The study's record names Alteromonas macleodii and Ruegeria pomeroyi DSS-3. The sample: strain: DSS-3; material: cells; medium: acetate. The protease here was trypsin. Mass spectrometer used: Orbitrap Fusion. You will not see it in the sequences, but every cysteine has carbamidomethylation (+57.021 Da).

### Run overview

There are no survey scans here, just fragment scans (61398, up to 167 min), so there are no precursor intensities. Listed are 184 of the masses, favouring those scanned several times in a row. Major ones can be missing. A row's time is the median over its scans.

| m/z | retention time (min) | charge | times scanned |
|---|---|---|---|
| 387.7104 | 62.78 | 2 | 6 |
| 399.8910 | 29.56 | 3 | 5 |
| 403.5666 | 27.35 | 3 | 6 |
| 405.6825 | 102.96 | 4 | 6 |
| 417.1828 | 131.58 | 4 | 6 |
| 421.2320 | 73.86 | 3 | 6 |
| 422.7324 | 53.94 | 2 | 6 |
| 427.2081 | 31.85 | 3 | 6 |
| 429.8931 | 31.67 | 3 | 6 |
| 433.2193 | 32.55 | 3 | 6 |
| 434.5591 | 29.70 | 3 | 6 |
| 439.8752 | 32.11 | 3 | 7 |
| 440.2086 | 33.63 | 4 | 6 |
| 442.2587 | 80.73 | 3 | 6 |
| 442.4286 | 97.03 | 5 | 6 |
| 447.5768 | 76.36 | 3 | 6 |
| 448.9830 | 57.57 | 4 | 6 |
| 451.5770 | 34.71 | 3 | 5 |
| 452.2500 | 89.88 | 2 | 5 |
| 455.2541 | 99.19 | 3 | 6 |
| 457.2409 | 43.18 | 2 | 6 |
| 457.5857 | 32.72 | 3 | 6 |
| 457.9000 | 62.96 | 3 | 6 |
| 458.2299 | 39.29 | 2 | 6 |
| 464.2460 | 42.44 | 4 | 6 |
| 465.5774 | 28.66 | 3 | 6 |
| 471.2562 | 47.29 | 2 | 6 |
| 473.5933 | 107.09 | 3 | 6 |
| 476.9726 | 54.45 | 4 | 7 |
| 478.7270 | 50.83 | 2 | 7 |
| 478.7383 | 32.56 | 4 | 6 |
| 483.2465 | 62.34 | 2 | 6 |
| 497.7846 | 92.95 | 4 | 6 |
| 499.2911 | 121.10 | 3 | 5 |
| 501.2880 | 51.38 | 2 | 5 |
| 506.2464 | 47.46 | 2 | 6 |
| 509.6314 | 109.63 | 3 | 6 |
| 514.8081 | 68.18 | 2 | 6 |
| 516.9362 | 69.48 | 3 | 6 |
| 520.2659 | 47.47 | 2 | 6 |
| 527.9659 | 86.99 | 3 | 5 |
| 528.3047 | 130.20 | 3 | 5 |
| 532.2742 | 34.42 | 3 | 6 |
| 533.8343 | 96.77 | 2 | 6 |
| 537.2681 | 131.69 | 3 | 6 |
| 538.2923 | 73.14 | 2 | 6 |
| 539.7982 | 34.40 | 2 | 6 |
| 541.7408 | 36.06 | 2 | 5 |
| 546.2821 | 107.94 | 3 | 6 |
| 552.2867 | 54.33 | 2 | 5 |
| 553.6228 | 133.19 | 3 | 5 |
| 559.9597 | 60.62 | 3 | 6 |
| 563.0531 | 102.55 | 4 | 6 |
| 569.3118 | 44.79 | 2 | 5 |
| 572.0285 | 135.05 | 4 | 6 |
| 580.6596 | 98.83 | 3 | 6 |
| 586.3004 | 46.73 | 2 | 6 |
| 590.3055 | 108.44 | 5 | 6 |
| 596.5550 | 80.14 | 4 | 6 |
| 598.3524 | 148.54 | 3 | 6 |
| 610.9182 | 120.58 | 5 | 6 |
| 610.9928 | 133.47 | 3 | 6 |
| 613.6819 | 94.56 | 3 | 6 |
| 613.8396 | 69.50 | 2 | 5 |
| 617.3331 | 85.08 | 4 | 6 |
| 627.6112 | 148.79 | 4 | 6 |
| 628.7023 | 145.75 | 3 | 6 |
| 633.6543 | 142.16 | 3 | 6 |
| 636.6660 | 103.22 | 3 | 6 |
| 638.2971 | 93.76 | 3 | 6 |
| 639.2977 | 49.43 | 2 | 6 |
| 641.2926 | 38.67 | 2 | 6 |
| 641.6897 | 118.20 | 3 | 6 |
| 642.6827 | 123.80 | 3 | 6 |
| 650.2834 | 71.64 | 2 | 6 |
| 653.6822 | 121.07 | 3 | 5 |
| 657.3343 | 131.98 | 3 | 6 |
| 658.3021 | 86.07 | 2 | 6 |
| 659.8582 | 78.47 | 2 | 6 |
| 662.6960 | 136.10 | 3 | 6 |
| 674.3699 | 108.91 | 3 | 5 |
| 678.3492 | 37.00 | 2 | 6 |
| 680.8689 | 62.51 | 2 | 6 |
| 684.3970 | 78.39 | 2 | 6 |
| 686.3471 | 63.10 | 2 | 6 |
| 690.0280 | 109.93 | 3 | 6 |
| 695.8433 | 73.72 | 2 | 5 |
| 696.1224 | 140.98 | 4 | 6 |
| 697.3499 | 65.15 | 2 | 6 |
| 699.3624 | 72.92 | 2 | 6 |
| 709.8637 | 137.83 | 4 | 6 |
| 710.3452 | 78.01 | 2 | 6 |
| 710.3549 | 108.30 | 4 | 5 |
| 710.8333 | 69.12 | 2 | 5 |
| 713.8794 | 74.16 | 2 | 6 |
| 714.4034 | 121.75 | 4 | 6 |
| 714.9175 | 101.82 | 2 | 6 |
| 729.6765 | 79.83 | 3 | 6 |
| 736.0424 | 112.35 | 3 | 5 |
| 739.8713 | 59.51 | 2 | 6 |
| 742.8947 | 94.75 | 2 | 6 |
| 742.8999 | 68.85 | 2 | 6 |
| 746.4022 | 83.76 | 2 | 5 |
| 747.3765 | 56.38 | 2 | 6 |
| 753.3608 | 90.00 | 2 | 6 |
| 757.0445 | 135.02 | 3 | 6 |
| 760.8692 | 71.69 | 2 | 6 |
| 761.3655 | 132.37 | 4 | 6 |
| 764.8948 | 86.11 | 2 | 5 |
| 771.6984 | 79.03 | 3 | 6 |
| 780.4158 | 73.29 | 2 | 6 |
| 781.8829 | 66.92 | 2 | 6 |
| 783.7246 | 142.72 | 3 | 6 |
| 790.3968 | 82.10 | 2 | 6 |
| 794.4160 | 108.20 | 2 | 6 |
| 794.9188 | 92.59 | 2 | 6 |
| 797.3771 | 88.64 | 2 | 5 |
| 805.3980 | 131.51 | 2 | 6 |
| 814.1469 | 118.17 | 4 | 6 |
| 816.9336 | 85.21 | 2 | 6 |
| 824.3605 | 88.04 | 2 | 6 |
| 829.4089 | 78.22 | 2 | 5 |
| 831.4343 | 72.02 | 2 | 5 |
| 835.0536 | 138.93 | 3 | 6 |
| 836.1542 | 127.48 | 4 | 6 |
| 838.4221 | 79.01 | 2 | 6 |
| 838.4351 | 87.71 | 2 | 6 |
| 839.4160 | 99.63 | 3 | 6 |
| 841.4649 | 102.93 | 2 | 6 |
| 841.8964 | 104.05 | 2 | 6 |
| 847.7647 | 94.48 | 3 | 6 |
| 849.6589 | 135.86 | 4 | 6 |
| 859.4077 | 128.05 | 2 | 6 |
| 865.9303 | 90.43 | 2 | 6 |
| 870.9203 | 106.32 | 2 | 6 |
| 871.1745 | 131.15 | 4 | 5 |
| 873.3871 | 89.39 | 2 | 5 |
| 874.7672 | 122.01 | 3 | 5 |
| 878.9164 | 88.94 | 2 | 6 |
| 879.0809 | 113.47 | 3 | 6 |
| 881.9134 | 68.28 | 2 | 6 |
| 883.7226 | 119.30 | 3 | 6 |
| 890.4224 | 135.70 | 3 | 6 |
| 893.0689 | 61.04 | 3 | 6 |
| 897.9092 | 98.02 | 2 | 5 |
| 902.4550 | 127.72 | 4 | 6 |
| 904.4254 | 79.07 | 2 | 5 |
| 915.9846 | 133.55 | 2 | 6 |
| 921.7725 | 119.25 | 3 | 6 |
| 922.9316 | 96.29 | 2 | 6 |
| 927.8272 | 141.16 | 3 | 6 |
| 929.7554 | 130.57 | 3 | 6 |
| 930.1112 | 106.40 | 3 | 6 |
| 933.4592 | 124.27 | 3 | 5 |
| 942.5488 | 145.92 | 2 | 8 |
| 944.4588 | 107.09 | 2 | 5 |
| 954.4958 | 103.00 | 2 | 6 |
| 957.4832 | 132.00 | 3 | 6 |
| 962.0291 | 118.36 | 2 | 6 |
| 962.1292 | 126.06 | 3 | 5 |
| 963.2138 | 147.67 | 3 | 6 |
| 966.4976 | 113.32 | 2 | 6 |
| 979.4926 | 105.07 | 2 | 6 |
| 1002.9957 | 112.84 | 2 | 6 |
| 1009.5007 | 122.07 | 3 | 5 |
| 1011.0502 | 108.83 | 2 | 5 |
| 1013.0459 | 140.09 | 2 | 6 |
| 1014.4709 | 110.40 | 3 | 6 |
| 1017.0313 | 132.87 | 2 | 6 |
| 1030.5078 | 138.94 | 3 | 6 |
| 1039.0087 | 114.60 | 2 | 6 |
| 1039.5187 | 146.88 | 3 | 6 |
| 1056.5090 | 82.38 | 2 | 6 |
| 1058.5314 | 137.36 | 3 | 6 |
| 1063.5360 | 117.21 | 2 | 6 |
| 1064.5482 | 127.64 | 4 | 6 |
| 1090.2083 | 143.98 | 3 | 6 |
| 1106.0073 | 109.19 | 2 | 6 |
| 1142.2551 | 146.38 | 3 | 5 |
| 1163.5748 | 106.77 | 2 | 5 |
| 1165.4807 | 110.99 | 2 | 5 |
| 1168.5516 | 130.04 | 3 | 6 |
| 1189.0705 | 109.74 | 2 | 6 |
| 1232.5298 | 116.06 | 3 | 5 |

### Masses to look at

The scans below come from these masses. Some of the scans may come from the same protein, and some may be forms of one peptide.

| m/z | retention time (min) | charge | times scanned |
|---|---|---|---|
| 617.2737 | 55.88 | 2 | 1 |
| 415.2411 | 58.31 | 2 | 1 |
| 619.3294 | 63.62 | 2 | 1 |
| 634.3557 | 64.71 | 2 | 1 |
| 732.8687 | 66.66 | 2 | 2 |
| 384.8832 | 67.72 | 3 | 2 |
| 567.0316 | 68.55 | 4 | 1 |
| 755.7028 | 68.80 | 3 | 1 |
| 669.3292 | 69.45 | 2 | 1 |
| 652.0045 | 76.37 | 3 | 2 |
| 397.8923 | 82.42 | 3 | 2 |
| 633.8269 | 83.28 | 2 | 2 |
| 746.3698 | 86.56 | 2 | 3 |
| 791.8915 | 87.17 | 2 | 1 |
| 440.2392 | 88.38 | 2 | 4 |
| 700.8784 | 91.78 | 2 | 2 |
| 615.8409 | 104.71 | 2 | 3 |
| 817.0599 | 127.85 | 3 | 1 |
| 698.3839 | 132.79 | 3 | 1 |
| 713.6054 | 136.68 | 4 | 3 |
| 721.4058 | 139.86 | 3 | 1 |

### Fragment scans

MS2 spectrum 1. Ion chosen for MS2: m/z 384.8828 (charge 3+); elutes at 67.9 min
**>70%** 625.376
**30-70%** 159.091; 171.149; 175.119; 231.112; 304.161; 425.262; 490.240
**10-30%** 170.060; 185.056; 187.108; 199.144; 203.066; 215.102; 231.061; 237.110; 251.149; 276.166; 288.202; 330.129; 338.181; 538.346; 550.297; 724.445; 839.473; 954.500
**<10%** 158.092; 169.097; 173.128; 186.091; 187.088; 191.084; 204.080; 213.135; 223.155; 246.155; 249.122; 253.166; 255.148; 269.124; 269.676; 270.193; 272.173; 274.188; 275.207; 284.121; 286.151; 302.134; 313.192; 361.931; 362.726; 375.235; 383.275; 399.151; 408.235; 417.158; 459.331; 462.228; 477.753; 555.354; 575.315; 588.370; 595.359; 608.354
Peak identities:
175.119 → y1
288.202 → y2
425.262 → y3
213.135 → y3 2+
538.346 → y4
269.676 → y4 2+
625.376 → y5
313.192 → y5 2+
724.445 → y6
362.726 → y6 2+
839.473 → y7
954.500 → y8
477.753 → y8 2+
199.144 → b2
158.092 → y1-NH3
270.193 → y2-H2O
408.235 → y3-NH3
608.354 → y5-NH3
171.149 → a2
169.097 → internal VS-H2O
187.108 → internal VS
203.066 → internal DD-CO
215.102 → internal VD
223.155 → internal LH-CO
231.061 → internal DD
251.149 → internal LH
302.134 → internal DVS
330.129 → internal VDD
338.181 → internal SLH
417.158 → internal DDVS
Proposed peptides: {"VVDDVSLHIR": "secure, 99%"}
From: Iron ABC transporter, ATP-binding protein, putative (SPO2689, Q5LQ07)

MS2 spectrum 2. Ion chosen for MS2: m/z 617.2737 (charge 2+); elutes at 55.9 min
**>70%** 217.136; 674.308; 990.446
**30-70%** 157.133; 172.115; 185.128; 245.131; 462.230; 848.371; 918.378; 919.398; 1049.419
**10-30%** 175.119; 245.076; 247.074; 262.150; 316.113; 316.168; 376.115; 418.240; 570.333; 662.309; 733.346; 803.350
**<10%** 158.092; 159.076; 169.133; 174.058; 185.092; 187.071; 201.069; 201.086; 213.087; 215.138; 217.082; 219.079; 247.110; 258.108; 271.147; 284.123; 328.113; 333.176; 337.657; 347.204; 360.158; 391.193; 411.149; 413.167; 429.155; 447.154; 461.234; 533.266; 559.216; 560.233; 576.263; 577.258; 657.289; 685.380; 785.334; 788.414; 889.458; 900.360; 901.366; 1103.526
Peak identities:
175.119 → y1
262.150 → y2
391.193 → y3
462.230 → y4
577.258 → y5
674.308 → y6
337.657 → y6 2+
803.350 → y7
918.378 → y8
1049.419 → y9
185.128 → b2
316.168 → b3
560.233 → b5
657.289 → b6
158.092 → y1-NH3
785.334 → y7-H2O
900.360 → y8-H2O
157.133 → a2
159.076 → internal DA-CO
185.092 → internal PD-CO
187.071 → internal DA
201.086 → internal AE
213.087 → internal PD
217.082 → internal ES
219.079 → internal MD-CO
245.076 → internal DE
247.074 → internal MD
284.123 → internal PDA
316.113 → internal DAE
360.158 → internal LMD
376.115 → internal MDE
413.167 → internal EPDA
Proposed peptides: {"ALMDEPDAESR": "secure, 99%"}
From: Uncharacterized protein (SPO3511, Q5LMQ2)
Probable second peptide in the scan: MIAADAEDAATR, charge 2, m/z 617.79; its peaks: b2 245.131, y3 347.204, y4 418.240, y5 533.266, y6 662.309, y7 733.346, y8 848.371, y10 990.446, y11 1103.526

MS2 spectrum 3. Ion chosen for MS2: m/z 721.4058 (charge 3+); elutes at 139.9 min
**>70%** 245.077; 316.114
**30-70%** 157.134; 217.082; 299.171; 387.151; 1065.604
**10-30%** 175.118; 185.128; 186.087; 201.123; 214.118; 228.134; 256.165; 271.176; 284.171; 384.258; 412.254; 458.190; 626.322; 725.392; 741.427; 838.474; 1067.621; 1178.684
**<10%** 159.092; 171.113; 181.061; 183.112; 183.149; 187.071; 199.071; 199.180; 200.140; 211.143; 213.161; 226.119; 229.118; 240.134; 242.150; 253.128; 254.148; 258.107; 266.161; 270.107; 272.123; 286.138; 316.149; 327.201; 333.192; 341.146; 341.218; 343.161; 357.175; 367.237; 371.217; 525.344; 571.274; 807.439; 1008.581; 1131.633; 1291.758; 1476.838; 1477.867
Peak identities: none
Proposed peptides: no peptide assigned

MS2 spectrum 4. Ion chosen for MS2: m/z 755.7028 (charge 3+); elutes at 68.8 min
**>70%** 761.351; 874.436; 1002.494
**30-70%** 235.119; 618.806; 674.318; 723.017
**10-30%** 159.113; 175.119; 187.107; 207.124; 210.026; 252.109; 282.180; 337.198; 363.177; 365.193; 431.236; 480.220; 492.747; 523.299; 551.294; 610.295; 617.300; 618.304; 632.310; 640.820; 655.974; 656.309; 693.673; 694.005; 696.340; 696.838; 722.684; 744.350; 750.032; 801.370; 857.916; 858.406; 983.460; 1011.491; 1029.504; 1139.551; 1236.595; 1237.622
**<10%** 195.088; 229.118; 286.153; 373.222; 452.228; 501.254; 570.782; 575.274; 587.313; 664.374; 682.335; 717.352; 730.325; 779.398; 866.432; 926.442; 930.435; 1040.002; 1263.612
Peak identities:
175.119 → y1
431.236 → y3
617.300 → y5
674.318 → y6
761.351 → y7
874.436 → y8
1002.494 → y9
1139.551 → y10
1236.595 → y11
618.806 → y11 2+
801.370 → y14 2+
857.916 → y15 2+
926.442 → y16 2+
983.460 → y18 2+
655.974 → y18 3+
1040.002 → y19 2+
693.673 → y19 3+
722.684 → y20 3+
187.107 → b2
551.294 → b6
664.374 → b7
779.398 → b8
866.432 → b9
1029.504 → b10
1263.612 → b12
632.310 → b12 2+
696.340 → b13 2+
286.153 → y2-NH3
656.309 → y6-H2O
492.747 → y9-H2O 2+
610.295 → y11-NH3 2+
282.180 → b3-H2O
1011.491 → b10-H2O
159.113 → a2
523.299 → a6
750.032 → prec-NH3 3+
195.088 → internal GH
207.124 → internal PH-CO
229.118 → internal ID
235.119 → internal PH
252.109 → internal GGH
363.177 → internal PHQ
365.193 → internal LGGH
696.838 → b13 2+ 13C
723.017 → y20 3+ 13C
Proposed peptides: {"VSLGGHIDSYPHQLSGGEQQR": "secure, 99%"}
From: Iron ABC transporter, ATP-binding protein, putative (SPO2689, Q5LQ07)

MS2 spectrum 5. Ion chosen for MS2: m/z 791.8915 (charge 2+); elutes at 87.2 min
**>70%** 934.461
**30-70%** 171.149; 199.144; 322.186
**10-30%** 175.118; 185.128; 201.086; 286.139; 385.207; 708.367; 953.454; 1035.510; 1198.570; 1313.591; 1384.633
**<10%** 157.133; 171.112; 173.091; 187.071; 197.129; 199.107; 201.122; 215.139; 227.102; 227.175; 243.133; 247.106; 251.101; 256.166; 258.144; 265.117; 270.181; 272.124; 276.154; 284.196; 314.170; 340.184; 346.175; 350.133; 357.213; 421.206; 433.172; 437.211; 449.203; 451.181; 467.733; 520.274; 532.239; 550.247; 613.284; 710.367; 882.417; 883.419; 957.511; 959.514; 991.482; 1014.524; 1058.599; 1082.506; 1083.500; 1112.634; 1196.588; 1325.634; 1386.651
Peak identities:
175.118 → y1
322.186 → y2
437.211 → y3
708.367 → y6
934.461 → y8
467.733 → y8 2+
1035.510 → y9
1198.570 → y10
1313.591 → y11
1384.633 → y12
199.144 → b2
270.181 → b3
385.207 → b4
171.149 → a2
357.213 → a4
171.112 → internal VA
173.091 → internal TA
187.071 → internal AD
199.107 → internal TP
227.102 → internal PE
247.106 → internal YT-H2O
265.117 → internal YT
286.139 → internal VAD
350.133 → internal ADY
449.203 → internal VADY
451.181 → internal ADYT
613.284 → internal PETAVD
Proposed peptides: {"VVADYTPETAVDFR": "secure, 99%"}
From: HEPN domain-containing protein (SPO1045, Q5LUK9)
Probable second peptide in the scan: LAAELEAGDFSTVEK, charge 2, m/z 790.39; its peaks: b2 185.128, b3 256.166, y2 276.154, y6 710.367, y8 882.417, y9 953.454

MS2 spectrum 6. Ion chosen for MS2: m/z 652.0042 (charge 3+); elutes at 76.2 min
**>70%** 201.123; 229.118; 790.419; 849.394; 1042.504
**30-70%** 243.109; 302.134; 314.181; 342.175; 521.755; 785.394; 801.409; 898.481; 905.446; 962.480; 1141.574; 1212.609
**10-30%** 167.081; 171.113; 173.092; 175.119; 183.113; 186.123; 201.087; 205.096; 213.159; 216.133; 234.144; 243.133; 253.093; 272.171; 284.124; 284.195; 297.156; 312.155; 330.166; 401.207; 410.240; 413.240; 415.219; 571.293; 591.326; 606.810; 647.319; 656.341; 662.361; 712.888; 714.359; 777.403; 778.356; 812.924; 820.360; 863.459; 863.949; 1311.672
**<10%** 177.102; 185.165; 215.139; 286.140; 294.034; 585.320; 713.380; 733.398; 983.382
Peak identities:
175.119 → y1
591.326 → y5
662.361 → y6
733.398 → y7
790.419 → y8
905.446 → y9
1042.504 → y10
521.755 → y10 2+
1141.574 → y11
571.293 → y11 2+
1212.609 → y12
606.810 → y12 2+
1311.672 → y13
656.341 → y13 2+
712.888 → y14 2+
777.403 → y15 2+
812.924 → y16 2+
229.118 → b2
330.166 → b3
401.207 → b4
312.155 → b3-H2O
201.123 → a2
171.113 → internal VA
173.092 → internal TA
185.165 → internal IV-CO
201.087 → internal AE
213.159 → internal IV
215.139 → internal EI-CO
243.133 → internal EI
253.093 → internal HD
284.124 → internal ETA-H2O
284.195 → internal IVA
297.156 → internal AAGP
302.134 → internal ETA
413.240 → internal AEIV
415.219 → internal TAEI
Proposed peptides: {"VETAEIVAVHDGAAGPVYR": "secure, 99%"}
From: Uncharacterized protein (SPO3511, Q5LMQ2)

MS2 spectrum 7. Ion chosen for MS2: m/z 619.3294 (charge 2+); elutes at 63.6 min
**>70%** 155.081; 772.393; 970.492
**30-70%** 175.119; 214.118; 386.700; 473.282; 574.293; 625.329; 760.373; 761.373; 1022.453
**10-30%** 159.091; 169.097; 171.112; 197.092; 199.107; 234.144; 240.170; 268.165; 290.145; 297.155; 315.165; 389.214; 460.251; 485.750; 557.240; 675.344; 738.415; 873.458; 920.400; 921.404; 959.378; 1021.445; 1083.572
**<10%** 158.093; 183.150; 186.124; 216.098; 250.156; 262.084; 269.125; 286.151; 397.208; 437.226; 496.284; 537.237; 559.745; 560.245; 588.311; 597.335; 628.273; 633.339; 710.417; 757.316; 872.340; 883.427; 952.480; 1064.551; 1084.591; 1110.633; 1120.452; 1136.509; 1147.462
Peak identities:
175.119 → y1
473.282 → y5
588.311 → y6
675.344 → y7
772.393 → y8
386.700 → y8 2+
437.226 → y9 2+
970.492 → y10
485.750 → y10 2+
1083.572 → y11
155.081 → b2
268.165 → b3
158.093 → y1-NH3
952.480 → y10-H2O
250.156 → b3-H2O
240.170 → a3
171.112 → internal VA
199.107 → internal PT
Proposed peptides: {"GPLPTPSDGVAAR": "secure, 99%"}
From: Iron ABC transporter, ATP-binding protein, putative (SPO2689, Q5LQ07)
Probable second peptide in the scan: ERPIEICSDEACYSK, charge 3, m/z 619.61; its peaks: y2 234.144, b2 286.151, y3 397.208, b4 496.284, y4 557.240, b5 625.329, y5 628.273, b6 738.415, y6 757.316, y7 872.340, y8 959.378

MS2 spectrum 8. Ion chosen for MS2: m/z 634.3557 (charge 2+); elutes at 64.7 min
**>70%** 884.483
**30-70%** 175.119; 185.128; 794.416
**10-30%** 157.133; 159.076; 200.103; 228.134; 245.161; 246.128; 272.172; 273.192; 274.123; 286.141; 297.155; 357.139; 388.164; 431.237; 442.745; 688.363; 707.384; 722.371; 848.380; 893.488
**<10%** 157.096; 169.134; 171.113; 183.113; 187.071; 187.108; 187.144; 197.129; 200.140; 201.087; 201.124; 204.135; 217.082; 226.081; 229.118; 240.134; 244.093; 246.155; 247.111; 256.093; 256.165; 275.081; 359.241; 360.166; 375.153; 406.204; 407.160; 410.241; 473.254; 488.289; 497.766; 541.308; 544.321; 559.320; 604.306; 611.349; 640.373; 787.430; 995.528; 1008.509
Peak identities:
175.119 → y1
359.241 → y3
559.320 → y5
688.363 → y6
787.430 → y7
884.483 → y8
442.745 → y8 2+
185.128 → b2
256.165 → b3
541.308 → y5-H2O
497.766 → y9-H2O 2+
157.133 → a2
297.155 → internal AQP
Proposed peptides: {"LAAQPVEAEAIR": "secure, 99%"}
From: Uncharacterized protein (SPO3511, Q5LMQ2)

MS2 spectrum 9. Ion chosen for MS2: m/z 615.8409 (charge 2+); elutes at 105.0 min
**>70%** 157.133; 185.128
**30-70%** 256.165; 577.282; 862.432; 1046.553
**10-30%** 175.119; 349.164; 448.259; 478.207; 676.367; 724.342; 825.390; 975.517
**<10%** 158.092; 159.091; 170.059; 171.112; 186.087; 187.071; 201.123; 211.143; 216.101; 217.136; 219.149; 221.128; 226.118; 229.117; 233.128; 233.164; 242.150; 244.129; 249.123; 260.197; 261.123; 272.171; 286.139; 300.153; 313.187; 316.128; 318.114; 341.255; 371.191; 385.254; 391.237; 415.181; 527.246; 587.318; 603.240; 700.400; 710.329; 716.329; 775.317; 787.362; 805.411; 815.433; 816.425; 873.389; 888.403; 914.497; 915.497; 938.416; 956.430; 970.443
Peak identities:
260.197 → y2
391.237 → y3
448.259 → y4
676.367 → y6
805.411 → y7
862.432 → y8
975.517 → y9
1046.553 → y10
185.128 → b2
256.165 → b3
157.133 → a2
171.112 → internal LG
187.071 → internal GE
201.123 → internal EV-CO
229.117 → internal EV
242.150 → internal ALG
286.139 → internal GEV
300.153 → internal LGE
318.114 → internal EGM
371.191 → internal ALGE
415.181 → internal GEVE
Proposed peptides: {"AIALGEVEGMIK": "secure, 99%"}
From: Dihydrolipoyl dehydrogenase (SPO2222, Q5LRA7)

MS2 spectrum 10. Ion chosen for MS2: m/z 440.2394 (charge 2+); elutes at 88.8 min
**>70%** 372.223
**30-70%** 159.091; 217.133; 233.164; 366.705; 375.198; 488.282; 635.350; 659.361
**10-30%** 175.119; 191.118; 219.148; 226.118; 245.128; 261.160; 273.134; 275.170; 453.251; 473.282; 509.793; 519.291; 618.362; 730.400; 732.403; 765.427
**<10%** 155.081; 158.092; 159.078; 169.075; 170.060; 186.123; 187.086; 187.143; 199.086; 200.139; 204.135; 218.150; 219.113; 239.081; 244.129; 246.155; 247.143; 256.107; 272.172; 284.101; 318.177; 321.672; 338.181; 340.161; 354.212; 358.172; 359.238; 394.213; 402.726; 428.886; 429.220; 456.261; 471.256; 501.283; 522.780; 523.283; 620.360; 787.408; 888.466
Peak identities:
204.135 → y2
318.177 → y3
375.198 → y4
488.282 → y5
635.350 → y6
732.403 → y7
366.705 → y7 2+
245.128 → b2
186.123 → y2-H2O
358.172 → y4-NH3
471.256 → y5-NH3
217.133 → a2
Proposed peptides: {"FPFIGNGK": "secure, 99%"}
From: Dihydrolipoyl dehydrogenase (SPO2222, Q5LRA7)
Probable second peptide in the scan: IFVFPGAK, charge 2, m/z 439.76; its peaks: y2 218.150, b2 261.160, y3 275.170, y4 372.223, y5 519.291, y6 618.362, y7 765.427

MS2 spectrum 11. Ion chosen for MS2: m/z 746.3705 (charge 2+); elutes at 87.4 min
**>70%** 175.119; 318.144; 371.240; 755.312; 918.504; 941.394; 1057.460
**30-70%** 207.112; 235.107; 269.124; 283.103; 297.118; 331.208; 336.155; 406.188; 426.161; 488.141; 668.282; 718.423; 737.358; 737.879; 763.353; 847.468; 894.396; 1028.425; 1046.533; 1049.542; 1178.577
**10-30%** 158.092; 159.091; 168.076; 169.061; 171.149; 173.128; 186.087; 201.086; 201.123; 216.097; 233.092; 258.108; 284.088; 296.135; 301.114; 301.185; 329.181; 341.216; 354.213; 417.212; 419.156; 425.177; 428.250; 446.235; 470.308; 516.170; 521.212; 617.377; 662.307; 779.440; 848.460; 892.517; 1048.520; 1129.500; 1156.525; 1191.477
Peak identities:
175.119 → y1
371.240 → y3
470.308 → y4
617.377 → y5
718.423 → y6
847.468 → y7
918.504 → y8
1049.542 → y9
1178.577 → y10
186.087 → b2
354.213 → y3-NH3
168.076 → b2-H2O
169.061 → b2-NH3
296.135 → b4-H2O
297.118 → b4-NH3
425.177 → b5-H2O
426.161 → b5-NH3
158.092 → a2
737.358 → prec-H2O 2+
258.108 → internal GAE
Proposed peptides: {"QGGAEMAETFVPVR": "probable, 90%"}
From: Uncharacterized protein (SPO3511, Q5LMQ2)
Probable second peptide in the scan: SFTVYMTTDDGVR, charge 2, m/z 746.34; its peaks: b2 235.107, y3 331.208, b3 336.155, y4 446.235, y6 662.307, y7 763.353, y8 894.396, y9 1057.460, y10 1156.525

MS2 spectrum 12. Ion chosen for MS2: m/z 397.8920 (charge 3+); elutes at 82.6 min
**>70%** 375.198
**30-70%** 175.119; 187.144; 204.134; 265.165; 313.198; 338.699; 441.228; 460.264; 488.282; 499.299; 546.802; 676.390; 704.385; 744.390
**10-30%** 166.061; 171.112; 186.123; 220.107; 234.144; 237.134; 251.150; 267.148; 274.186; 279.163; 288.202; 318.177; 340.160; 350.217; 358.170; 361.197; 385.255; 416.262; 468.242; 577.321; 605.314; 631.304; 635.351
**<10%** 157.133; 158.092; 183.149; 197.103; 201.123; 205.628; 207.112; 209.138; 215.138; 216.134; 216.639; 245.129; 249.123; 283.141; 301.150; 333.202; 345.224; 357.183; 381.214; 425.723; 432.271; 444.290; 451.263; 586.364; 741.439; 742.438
Against scan 10, this peptide measures about 312.19 Da heavier. The peaks in common include scan 10's y2, y3, y4, y5 and y6.
Peak identities:
204.134 → y2
318.177 → y3
375.198 → y4
488.282 → y5
635.351 → y6
546.802 → y10 2+
313.198 → b3
460.264 → b4
279.163 → b5 2+
704.385 → b6
186.123 → y2-H2O
301.150 → y3-NH3
358.170 → y4-NH3
432.271 → a4
676.390 → a6
361.197 → internal GRF
Proposed peptides: {"VGRFPFIGNGK": "secure, 99%"}
From: Dihydrolipoyl dehydrogenase (SPO2222, Q5LRA7)
Probable second peptide in the scan: TLVHLYSFSK, charge 3, m/z 398.89; its peaks: b2 215.138, y2 234.144, y3 381.214, b4 451.263, y4 468.242, y5 631.304, y6 744.390

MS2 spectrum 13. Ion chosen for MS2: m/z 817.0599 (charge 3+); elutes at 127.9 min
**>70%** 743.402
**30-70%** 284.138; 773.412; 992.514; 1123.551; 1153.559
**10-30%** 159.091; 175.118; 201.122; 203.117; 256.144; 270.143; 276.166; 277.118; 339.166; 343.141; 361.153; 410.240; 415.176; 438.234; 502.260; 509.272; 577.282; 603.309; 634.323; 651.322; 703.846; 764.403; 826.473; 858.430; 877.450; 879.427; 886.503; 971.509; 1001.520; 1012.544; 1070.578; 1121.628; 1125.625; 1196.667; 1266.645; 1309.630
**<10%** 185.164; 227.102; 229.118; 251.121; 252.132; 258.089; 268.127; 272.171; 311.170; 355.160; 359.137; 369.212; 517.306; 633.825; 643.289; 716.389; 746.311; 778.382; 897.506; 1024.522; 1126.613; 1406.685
Peak identities:
175.118 → y1
276.166 → y2
502.260 → y4
603.309 → y5
716.389 → y6
773.412 → y7
886.503 → y8
1001.520 → y9
201.122 → b2
361.153 → b3
343.141 → b3-H2O
359.137 → internal PCT
369.212 → internal GLTP
746.311 → internal PEFWAD
159.091 → imm(W)
Proposed peptides: {"VTCVPCTPEFWADLGLTPETR": "probable, 90%"}
From: Uncharacterized protein (SPO3511, Q5LMQ2)
Probable second peptide in the scan: LAAHPNSSVFELIVLDPEQITR, charge 3, m/z 817.11; its peaks: y4 517.306, y6 743.402, b8 778.382, y7 858.430, b9 877.450, y8 971.509, b10 1024.522, y9 1070.578, b11 1153.559, b12 1266.645

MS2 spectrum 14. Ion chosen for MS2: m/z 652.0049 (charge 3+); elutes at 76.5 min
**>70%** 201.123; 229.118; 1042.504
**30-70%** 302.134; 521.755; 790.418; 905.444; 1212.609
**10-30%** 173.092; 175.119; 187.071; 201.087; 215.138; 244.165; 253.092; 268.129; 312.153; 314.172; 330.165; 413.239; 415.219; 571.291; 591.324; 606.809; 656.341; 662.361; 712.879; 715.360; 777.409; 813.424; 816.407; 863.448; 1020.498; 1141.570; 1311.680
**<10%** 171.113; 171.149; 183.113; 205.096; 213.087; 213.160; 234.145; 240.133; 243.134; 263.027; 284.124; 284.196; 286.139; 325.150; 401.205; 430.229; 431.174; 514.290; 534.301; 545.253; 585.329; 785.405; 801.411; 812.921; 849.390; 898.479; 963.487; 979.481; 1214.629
The same precursor as scan 6 and at about the same time. Shared peaks include that scan's y11 2+, y12, y12 2+, y13, y13 2+, y14 2+, y15 2+ and y16 2+.
Peak identities:
175.119 → y1
534.301 → y4
591.324 → y5
662.361 → y6
790.418 → y8
905.444 → y9
1042.504 → y10
521.755 → y10 2+
1141.570 → y11
571.291 → y11 2+
1212.609 → y12
606.809 → y12 2+
1311.680 → y13
656.341 → y13 2+
712.879 → y14 2+
777.409 → y15 2+
812.921 → y16 2+
863.448 → y17 2+
229.118 → b2
330.165 → b3
401.205 → b4
813.424 → b8
312.153 → b3-H2O
201.123 → a2
171.113 → internal VA
173.092 → internal TA
201.087 → internal AE
213.160 → internal IV
215.138 → internal EI-CO
243.134 → internal EI
253.092 → internal HD
284.124 → internal ETA-H2O
284.196 → internal IVA
302.134 → internal ETA
314.172 → internal AEI
413.239 → internal AEIV
415.219 → internal TAEI
431.174 → internal ETAE
Proposed peptides: {"VETAEIVAVHDGAAGPVYR": "secure, 99%"}
From: Uncharacterized protein (SPO3511, Q5LMQ2)

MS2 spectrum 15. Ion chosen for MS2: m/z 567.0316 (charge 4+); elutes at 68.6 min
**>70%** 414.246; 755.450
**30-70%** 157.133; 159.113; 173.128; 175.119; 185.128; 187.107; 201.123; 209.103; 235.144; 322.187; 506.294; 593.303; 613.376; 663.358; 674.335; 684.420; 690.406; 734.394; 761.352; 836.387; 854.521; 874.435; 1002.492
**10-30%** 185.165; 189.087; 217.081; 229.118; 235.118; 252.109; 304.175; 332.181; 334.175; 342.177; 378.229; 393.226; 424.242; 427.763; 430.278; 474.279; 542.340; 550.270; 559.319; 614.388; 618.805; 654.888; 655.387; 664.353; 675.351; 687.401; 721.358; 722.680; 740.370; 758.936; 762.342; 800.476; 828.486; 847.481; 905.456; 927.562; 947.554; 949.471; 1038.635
Same neutral mass as scan 4, in a different charge state and at about the same time. Shared peaks include that scan's b2, y1, y7, y8, y9, y11 2+ and y20 3+.
Peak identities:
175.119 → y1
761.352 → y7
874.435 → y8
1002.492 → y9
618.805 → y11 2+
722.680 → y20 3+
187.107 → b2
550.270 → b16 3+
159.113 → a2
Proposed peptides: {"VSLGGHIDSYPHQLSGGEQQR": "probable, 90%"}
From: Iron ABC transporter, ATP-binding protein, putative (SPO2689, Q5LQ07)
Probable second peptide in the scan: AIHAAAQALVAAAKPAAR, charge 3, m/z 567.67; its peaks: b2 185.128, b3 322.187, b4 393.226, y4 414.246, y5 542.340, y6 613.376, b7 663.358, b8 734.394, y8 755.450, b9 847.481, y9 854.521, y11 1038.635

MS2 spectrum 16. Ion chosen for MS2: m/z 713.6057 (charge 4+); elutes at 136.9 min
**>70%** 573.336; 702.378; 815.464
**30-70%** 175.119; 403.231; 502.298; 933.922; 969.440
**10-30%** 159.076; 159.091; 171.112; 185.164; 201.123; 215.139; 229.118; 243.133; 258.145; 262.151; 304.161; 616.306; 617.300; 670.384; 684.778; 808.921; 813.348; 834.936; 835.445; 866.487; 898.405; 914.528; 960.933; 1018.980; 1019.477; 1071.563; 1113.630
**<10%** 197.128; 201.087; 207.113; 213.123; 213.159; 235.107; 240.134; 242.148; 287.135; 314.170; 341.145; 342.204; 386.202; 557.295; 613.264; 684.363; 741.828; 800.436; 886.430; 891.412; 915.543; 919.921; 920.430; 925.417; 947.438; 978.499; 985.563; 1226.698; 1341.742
Peak identities: none
Proposed peptides: no confident match

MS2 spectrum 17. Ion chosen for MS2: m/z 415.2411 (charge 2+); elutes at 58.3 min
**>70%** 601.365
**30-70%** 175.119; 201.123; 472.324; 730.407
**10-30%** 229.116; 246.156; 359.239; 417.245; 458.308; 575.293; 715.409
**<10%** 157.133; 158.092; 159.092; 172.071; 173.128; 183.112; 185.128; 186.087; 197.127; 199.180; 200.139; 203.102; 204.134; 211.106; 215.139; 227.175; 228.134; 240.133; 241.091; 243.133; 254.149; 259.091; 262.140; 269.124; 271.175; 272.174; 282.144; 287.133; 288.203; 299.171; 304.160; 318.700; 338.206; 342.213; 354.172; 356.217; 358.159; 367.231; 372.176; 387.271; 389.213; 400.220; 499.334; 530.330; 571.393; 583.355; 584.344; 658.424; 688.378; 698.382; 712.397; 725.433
Peak identities:
175.119 → y1
246.156 → y2
359.239 → y3
472.324 → y4
601.365 → y5
730.407 → y6
229.116 → b2
358.159 → b3
158.092 → y1-NH3
342.213 → y3-NH3
583.355 → y5-H2O
584.344 → y5-NH3
712.397 → y6-H2O
211.106 → b2-H2O
201.123 → a2
157.133 → internal LA-CO
185.128 → internal LA
199.180 → internal LL-CO
215.139 → internal EL-CO
227.175 → internal LL
243.133 → internal EL
259.091 → internal EE
338.206 → internal ELL-H2O
356.217 → internal ELL
372.176 → internal EEL
Proposed peptides: {"VEELLAR": "secure, 98%"}
From: Iron ABC transporter, ATP-binding protein, putative (SPO2689, Q5LQ07)

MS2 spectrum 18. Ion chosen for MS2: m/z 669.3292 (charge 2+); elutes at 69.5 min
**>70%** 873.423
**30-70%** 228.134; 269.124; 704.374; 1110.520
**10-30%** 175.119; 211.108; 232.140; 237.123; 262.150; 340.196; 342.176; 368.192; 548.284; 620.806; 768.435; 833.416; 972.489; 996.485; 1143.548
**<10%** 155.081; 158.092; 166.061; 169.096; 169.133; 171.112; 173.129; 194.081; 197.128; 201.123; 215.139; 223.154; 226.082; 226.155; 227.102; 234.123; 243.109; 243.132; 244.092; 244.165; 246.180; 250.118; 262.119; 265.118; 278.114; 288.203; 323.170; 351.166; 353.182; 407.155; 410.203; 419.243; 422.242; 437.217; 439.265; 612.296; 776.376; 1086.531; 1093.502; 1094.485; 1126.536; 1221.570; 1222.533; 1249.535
Peak identities: none
Proposed peptides: unknown

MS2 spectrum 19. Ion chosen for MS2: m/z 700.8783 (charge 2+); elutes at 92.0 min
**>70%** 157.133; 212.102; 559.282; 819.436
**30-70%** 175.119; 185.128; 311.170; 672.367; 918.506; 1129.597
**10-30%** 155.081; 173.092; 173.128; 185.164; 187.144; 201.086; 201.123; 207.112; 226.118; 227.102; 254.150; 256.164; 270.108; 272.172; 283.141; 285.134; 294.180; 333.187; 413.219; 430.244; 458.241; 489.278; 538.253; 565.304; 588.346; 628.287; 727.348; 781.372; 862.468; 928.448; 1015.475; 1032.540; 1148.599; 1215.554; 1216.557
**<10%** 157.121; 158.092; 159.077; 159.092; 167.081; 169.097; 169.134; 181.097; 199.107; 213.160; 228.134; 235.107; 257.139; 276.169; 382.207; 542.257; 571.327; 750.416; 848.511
Peak identities:
175.119 → y1
333.187 → y3
559.282 → y5
672.367 → y6
819.436 → y7
918.506 → y8
1032.540 → y9
1129.597 → y10
565.304 → y10 2+
173.092 → b2
158.092 → y1-NH3
542.257 → y5-NH3
155.081 → b2-H2O
254.150 → b3-H2O
311.170 → internal VPN
458.241 → internal PNVF
571.327 → internal PNVFI
Proposed peptides: {"ATVPNVFIPETGR": "secure, 99%"}
From: Iron ABC transporter, ATP-binding protein, putative (SPO2689, Q5LQ07)
Probable second peptide in the scan: AIAESFGSVDEFK, charge 2, m/z 700.34; its peaks: b2 185.128, b3 256.164, y2 294.180, y4 538.253, y7 781.372, y9 1015.475, y11 1215.554

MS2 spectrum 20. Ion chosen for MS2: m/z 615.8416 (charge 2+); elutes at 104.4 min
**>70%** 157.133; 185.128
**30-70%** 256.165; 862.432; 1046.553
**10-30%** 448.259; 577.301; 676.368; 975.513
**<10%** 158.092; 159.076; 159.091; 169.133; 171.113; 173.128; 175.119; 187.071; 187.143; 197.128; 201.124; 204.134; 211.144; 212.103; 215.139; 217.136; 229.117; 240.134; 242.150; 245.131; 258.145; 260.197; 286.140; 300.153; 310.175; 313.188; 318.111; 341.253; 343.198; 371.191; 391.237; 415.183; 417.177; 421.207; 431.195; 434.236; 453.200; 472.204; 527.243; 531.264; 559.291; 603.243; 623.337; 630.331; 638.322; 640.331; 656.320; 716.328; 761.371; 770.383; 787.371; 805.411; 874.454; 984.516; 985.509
Same precursor as scan 9. Shared peaks include that scan's y2, y3, y4, y6, y7, y8, y9 and y10.
Peak identities:
260.197 → y2
391.237 → y3
448.259 → y4
577.301 → y5
676.368 → y6
805.411 → y7
862.432 → y8
975.513 → y9
1046.553 → y10
185.128 → b2
256.165 → b3
559.291 → y5-H2O
157.133 → a2
159.076 → internal GE-CO
171.113 → internal LG
187.071 → internal GE
201.124 → internal EV-CO
217.136 → internal MI-CO
229.117 → internal EV
242.150 → internal ALG
245.131 → internal MI
286.140 → internal GEV
300.153 → internal LGE
318.111 → internal EGM
371.191 → internal ALGE
415.183 → internal GEVE
417.177 → internal VEGM
431.195 → internal EGMI
Proposed peptides: {"AIALGEVEGMIK": "secure, 99%"}
From: Dihydrolipoyl dehydrogenase (SPO2222, Q5LRA7)

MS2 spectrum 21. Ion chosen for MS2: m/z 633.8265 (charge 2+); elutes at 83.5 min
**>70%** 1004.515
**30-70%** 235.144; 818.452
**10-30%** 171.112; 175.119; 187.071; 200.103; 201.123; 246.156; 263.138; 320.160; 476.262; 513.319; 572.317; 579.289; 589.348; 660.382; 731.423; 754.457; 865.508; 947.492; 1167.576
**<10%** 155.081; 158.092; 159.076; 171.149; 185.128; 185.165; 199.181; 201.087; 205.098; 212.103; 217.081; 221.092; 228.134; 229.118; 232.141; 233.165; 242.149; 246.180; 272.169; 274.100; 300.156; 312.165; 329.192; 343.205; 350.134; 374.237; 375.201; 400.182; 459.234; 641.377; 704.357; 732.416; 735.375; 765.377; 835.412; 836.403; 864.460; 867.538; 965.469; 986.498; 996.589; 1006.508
Peak identities:
175.119 → y1
272.169 → y2
329.192 → y3
476.262 → y4
589.348 → y5
660.382 → y6
731.423 → y7
818.452 → y8
947.492 → y9
1004.515 → y10
1167.576 → y11
263.138 → b2
320.160 → b3
158.092 → y1-NH3
312.165 → y3-NH3
459.234 → y4-NH3
572.317 → y5-NH3
986.498 → y10-H2O
235.144 → a2
155.081 → internal GP
159.076 → internal SA
185.128 → internal AL
187.071 → internal GE
205.098 → internal FG
217.081 → internal ES
221.092 → internal YG
350.134 → internal YGE
Proposed peptides: {"VYGESAALFGPR": "secure, 99%"}
From: Uncharacterized protein (SPO3511, Q5LMQ2)
Probable second peptide in the scan: AGAAEILQPALGR, charge 2, m/z 633.86; its peaks: b3 200.103, y2 232.141, b5 400.182, y6 641.377, y7 754.457, y8 867.538

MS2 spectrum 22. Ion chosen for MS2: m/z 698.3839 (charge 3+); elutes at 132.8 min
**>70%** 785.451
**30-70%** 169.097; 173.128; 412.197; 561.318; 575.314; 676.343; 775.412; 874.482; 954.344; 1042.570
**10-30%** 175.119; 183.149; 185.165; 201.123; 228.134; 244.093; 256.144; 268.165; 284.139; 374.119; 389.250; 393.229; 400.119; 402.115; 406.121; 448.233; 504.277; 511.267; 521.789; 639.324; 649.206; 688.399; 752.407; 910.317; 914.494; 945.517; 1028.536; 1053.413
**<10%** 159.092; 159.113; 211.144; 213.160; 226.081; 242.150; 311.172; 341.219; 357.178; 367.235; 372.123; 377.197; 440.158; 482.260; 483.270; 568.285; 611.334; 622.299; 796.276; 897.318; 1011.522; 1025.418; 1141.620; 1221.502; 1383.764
Peak identities:
175.119 → y1
389.250 → y3
504.277 → y4
575.314 → y5
688.399 → y6
785.451 → y7
393.229 → y7 2+
914.494 → y8
1028.536 → y9
1141.620 → y10
201.123 → b2
173.128 → a2
228.134 → internal VGA
242.150 → internal GAI
341.219 → internal ILN
357.178 → internal LNE
412.197 → internal PWQ
511.267 → internal VPWQ
568.285 → internal PWQVG
639.324 → internal PWQVGA
159.092 → imm(W)
Proposed peptides: {"TVPWQVGAILNEPLADTLR": "secure, 99%"}
From: Uncharacterized protein (SPO3511, Q5LMQ2)

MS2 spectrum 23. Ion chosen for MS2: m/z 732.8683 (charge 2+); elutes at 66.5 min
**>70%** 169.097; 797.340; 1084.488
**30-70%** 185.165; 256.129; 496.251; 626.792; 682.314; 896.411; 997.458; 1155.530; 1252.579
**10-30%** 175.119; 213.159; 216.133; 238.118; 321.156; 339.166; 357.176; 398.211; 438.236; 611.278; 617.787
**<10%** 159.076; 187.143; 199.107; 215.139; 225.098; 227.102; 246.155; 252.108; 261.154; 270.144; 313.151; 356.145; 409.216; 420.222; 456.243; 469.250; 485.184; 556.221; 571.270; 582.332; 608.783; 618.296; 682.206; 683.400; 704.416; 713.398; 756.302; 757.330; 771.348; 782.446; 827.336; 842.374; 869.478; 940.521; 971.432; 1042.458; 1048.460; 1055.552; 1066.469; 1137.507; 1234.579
Peak identities:
175.119 → y1
246.155 → y2
409.216 → y3
496.251 → y4
611.278 → y5
682.314 → y6
797.340 → y7
896.411 → y8
997.458 → y9
1084.488 → y10
1155.530 → y11
1252.579 → y12
626.792 → y12 2+
213.159 → b2
1066.469 → y10-H2O
1137.507 → y11-H2O
617.787 → y12-H2O 2+
185.165 → a2
159.076 → internal AS
169.097 → internal PA
238.118 → internal PAS-H2O
256.129 → internal PAS
357.176 → internal PAST
456.243 → internal PASTV
Proposed peptides: {"LVPASTVDADSYAR": "secure, 99%"}
From: HEPN domain-containing protein (SPO1045, Q5LUK9)
Probable second peptide in the scan: SKPEEEAAEATDASVTIAHNK, charge 3, m/z 733.36; its peaks: b2 216.133, y2 261.154, y3 398.211, y4 469.250, b5 571.270, y5 582.332, b7 771.348, y7 782.446, y8 869.478, y9 940.521, b9 971.432, y10 1055.552

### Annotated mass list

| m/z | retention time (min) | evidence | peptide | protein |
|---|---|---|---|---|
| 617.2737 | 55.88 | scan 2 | ALMDEPDAESR | Uncharacterized protein (Q5LMQ2) |
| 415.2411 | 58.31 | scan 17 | VEELLAR | Iron ABC transporter, ATP-binding protein, putative (Q5LQ07) |
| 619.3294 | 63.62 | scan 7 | GPLPTPSDGVAAR | Iron ABC transporter, ATP-binding protein, putative (Q5LQ07) |
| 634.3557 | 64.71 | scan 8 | LAAQPVEAEAIR | Uncharacterized protein (Q5LMQ2) |
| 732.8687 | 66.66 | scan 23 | LVPASTVDADSYAR | HEPN domain-containing protein (Q5LUK9) |
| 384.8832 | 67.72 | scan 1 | VVDDVSLHIR | Iron ABC transporter, ATP-binding protein, putative (Q5LQ07) |
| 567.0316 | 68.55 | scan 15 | VSLGGHIDSYPHQLSGGEQQR | Iron ABC transporter, ATP-binding protein, putative (Q5LQ07) |
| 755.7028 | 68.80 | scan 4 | VSLGGHIDSYPHQLSGGEQQR | Iron ABC transporter, ATP-binding protein, putative (Q5LQ07) |
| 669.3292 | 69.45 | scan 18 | unassigned | - |
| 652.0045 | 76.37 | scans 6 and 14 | VETAEIVAVHDGAAGPVYR | Uncharacterized protein (Q5LMQ2) |
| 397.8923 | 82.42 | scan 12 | VGRFPFIGNGK | Dihydrolipoyl dehydrogenase (Q5LRA7) |
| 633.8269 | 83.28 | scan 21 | VYGESAALFGPR | Uncharacterized protein (Q5LMQ2) |
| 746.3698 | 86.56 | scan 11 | QGGAEMAETFVPVR | Uncharacterized protein (Q5LMQ2) |
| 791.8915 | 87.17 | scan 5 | VVADYTPETAVDFR | HEPN domain-containing protein (Q5LUK9) |
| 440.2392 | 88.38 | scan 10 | FPFIGNGK | Dihydrolipoyl dehydrogenase (Q5LRA7) |
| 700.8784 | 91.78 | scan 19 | ATVPNVFIPETGR | Iron ABC transporter, ATP-binding protein, putative (Q5LQ07) |
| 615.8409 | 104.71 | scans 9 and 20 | AIALGEVEGMIK | Dihydrolipoyl dehydrogenase (Q5LRA7) |
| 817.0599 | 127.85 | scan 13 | VTCVPCTPEFWADLGLTPETR | Uncharacterized protein (Q5LMQ2) |
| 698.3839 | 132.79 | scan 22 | TVPWQVGAILNEPLADTLR | Uncharacterized protein (Q5LMQ2) |
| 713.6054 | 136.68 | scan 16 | unassigned | - |
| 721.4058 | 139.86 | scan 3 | unassigned | - |

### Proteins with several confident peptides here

- Scans 1, 4, 7, 15, 17 and 19: 5 peptides of Iron ABC transporter, ATP-binding protein, putative (SPO2689, Q5LQ07). These scans cover residues 24-33, 121-148, 293-305 and 333-345 of its 365 residues.
- Scans 2, 6, 8, 11, 13, 14, 21 and 22: 7 peptides of Uncharacterized protein (SPO3511, Q5LMQ2). These scans cover residues 2-20, 54-74, 115-145, 156-167, 198-211 and 251-261 of its 308 residues.
- Scans 5 and 23: 2 peptides of HEPN domain-containing protein (SPO1045, Q5LUK9). These scans cover residues 32-45 and 132-145 of its 182 residues.
- Scans 9, 10, 12 and 20: 3 peptides of Dihydrolipoyl dehydrogenase (SPO2222, Q5LRA7). These scans cover residues 374-396 of its 464 residues.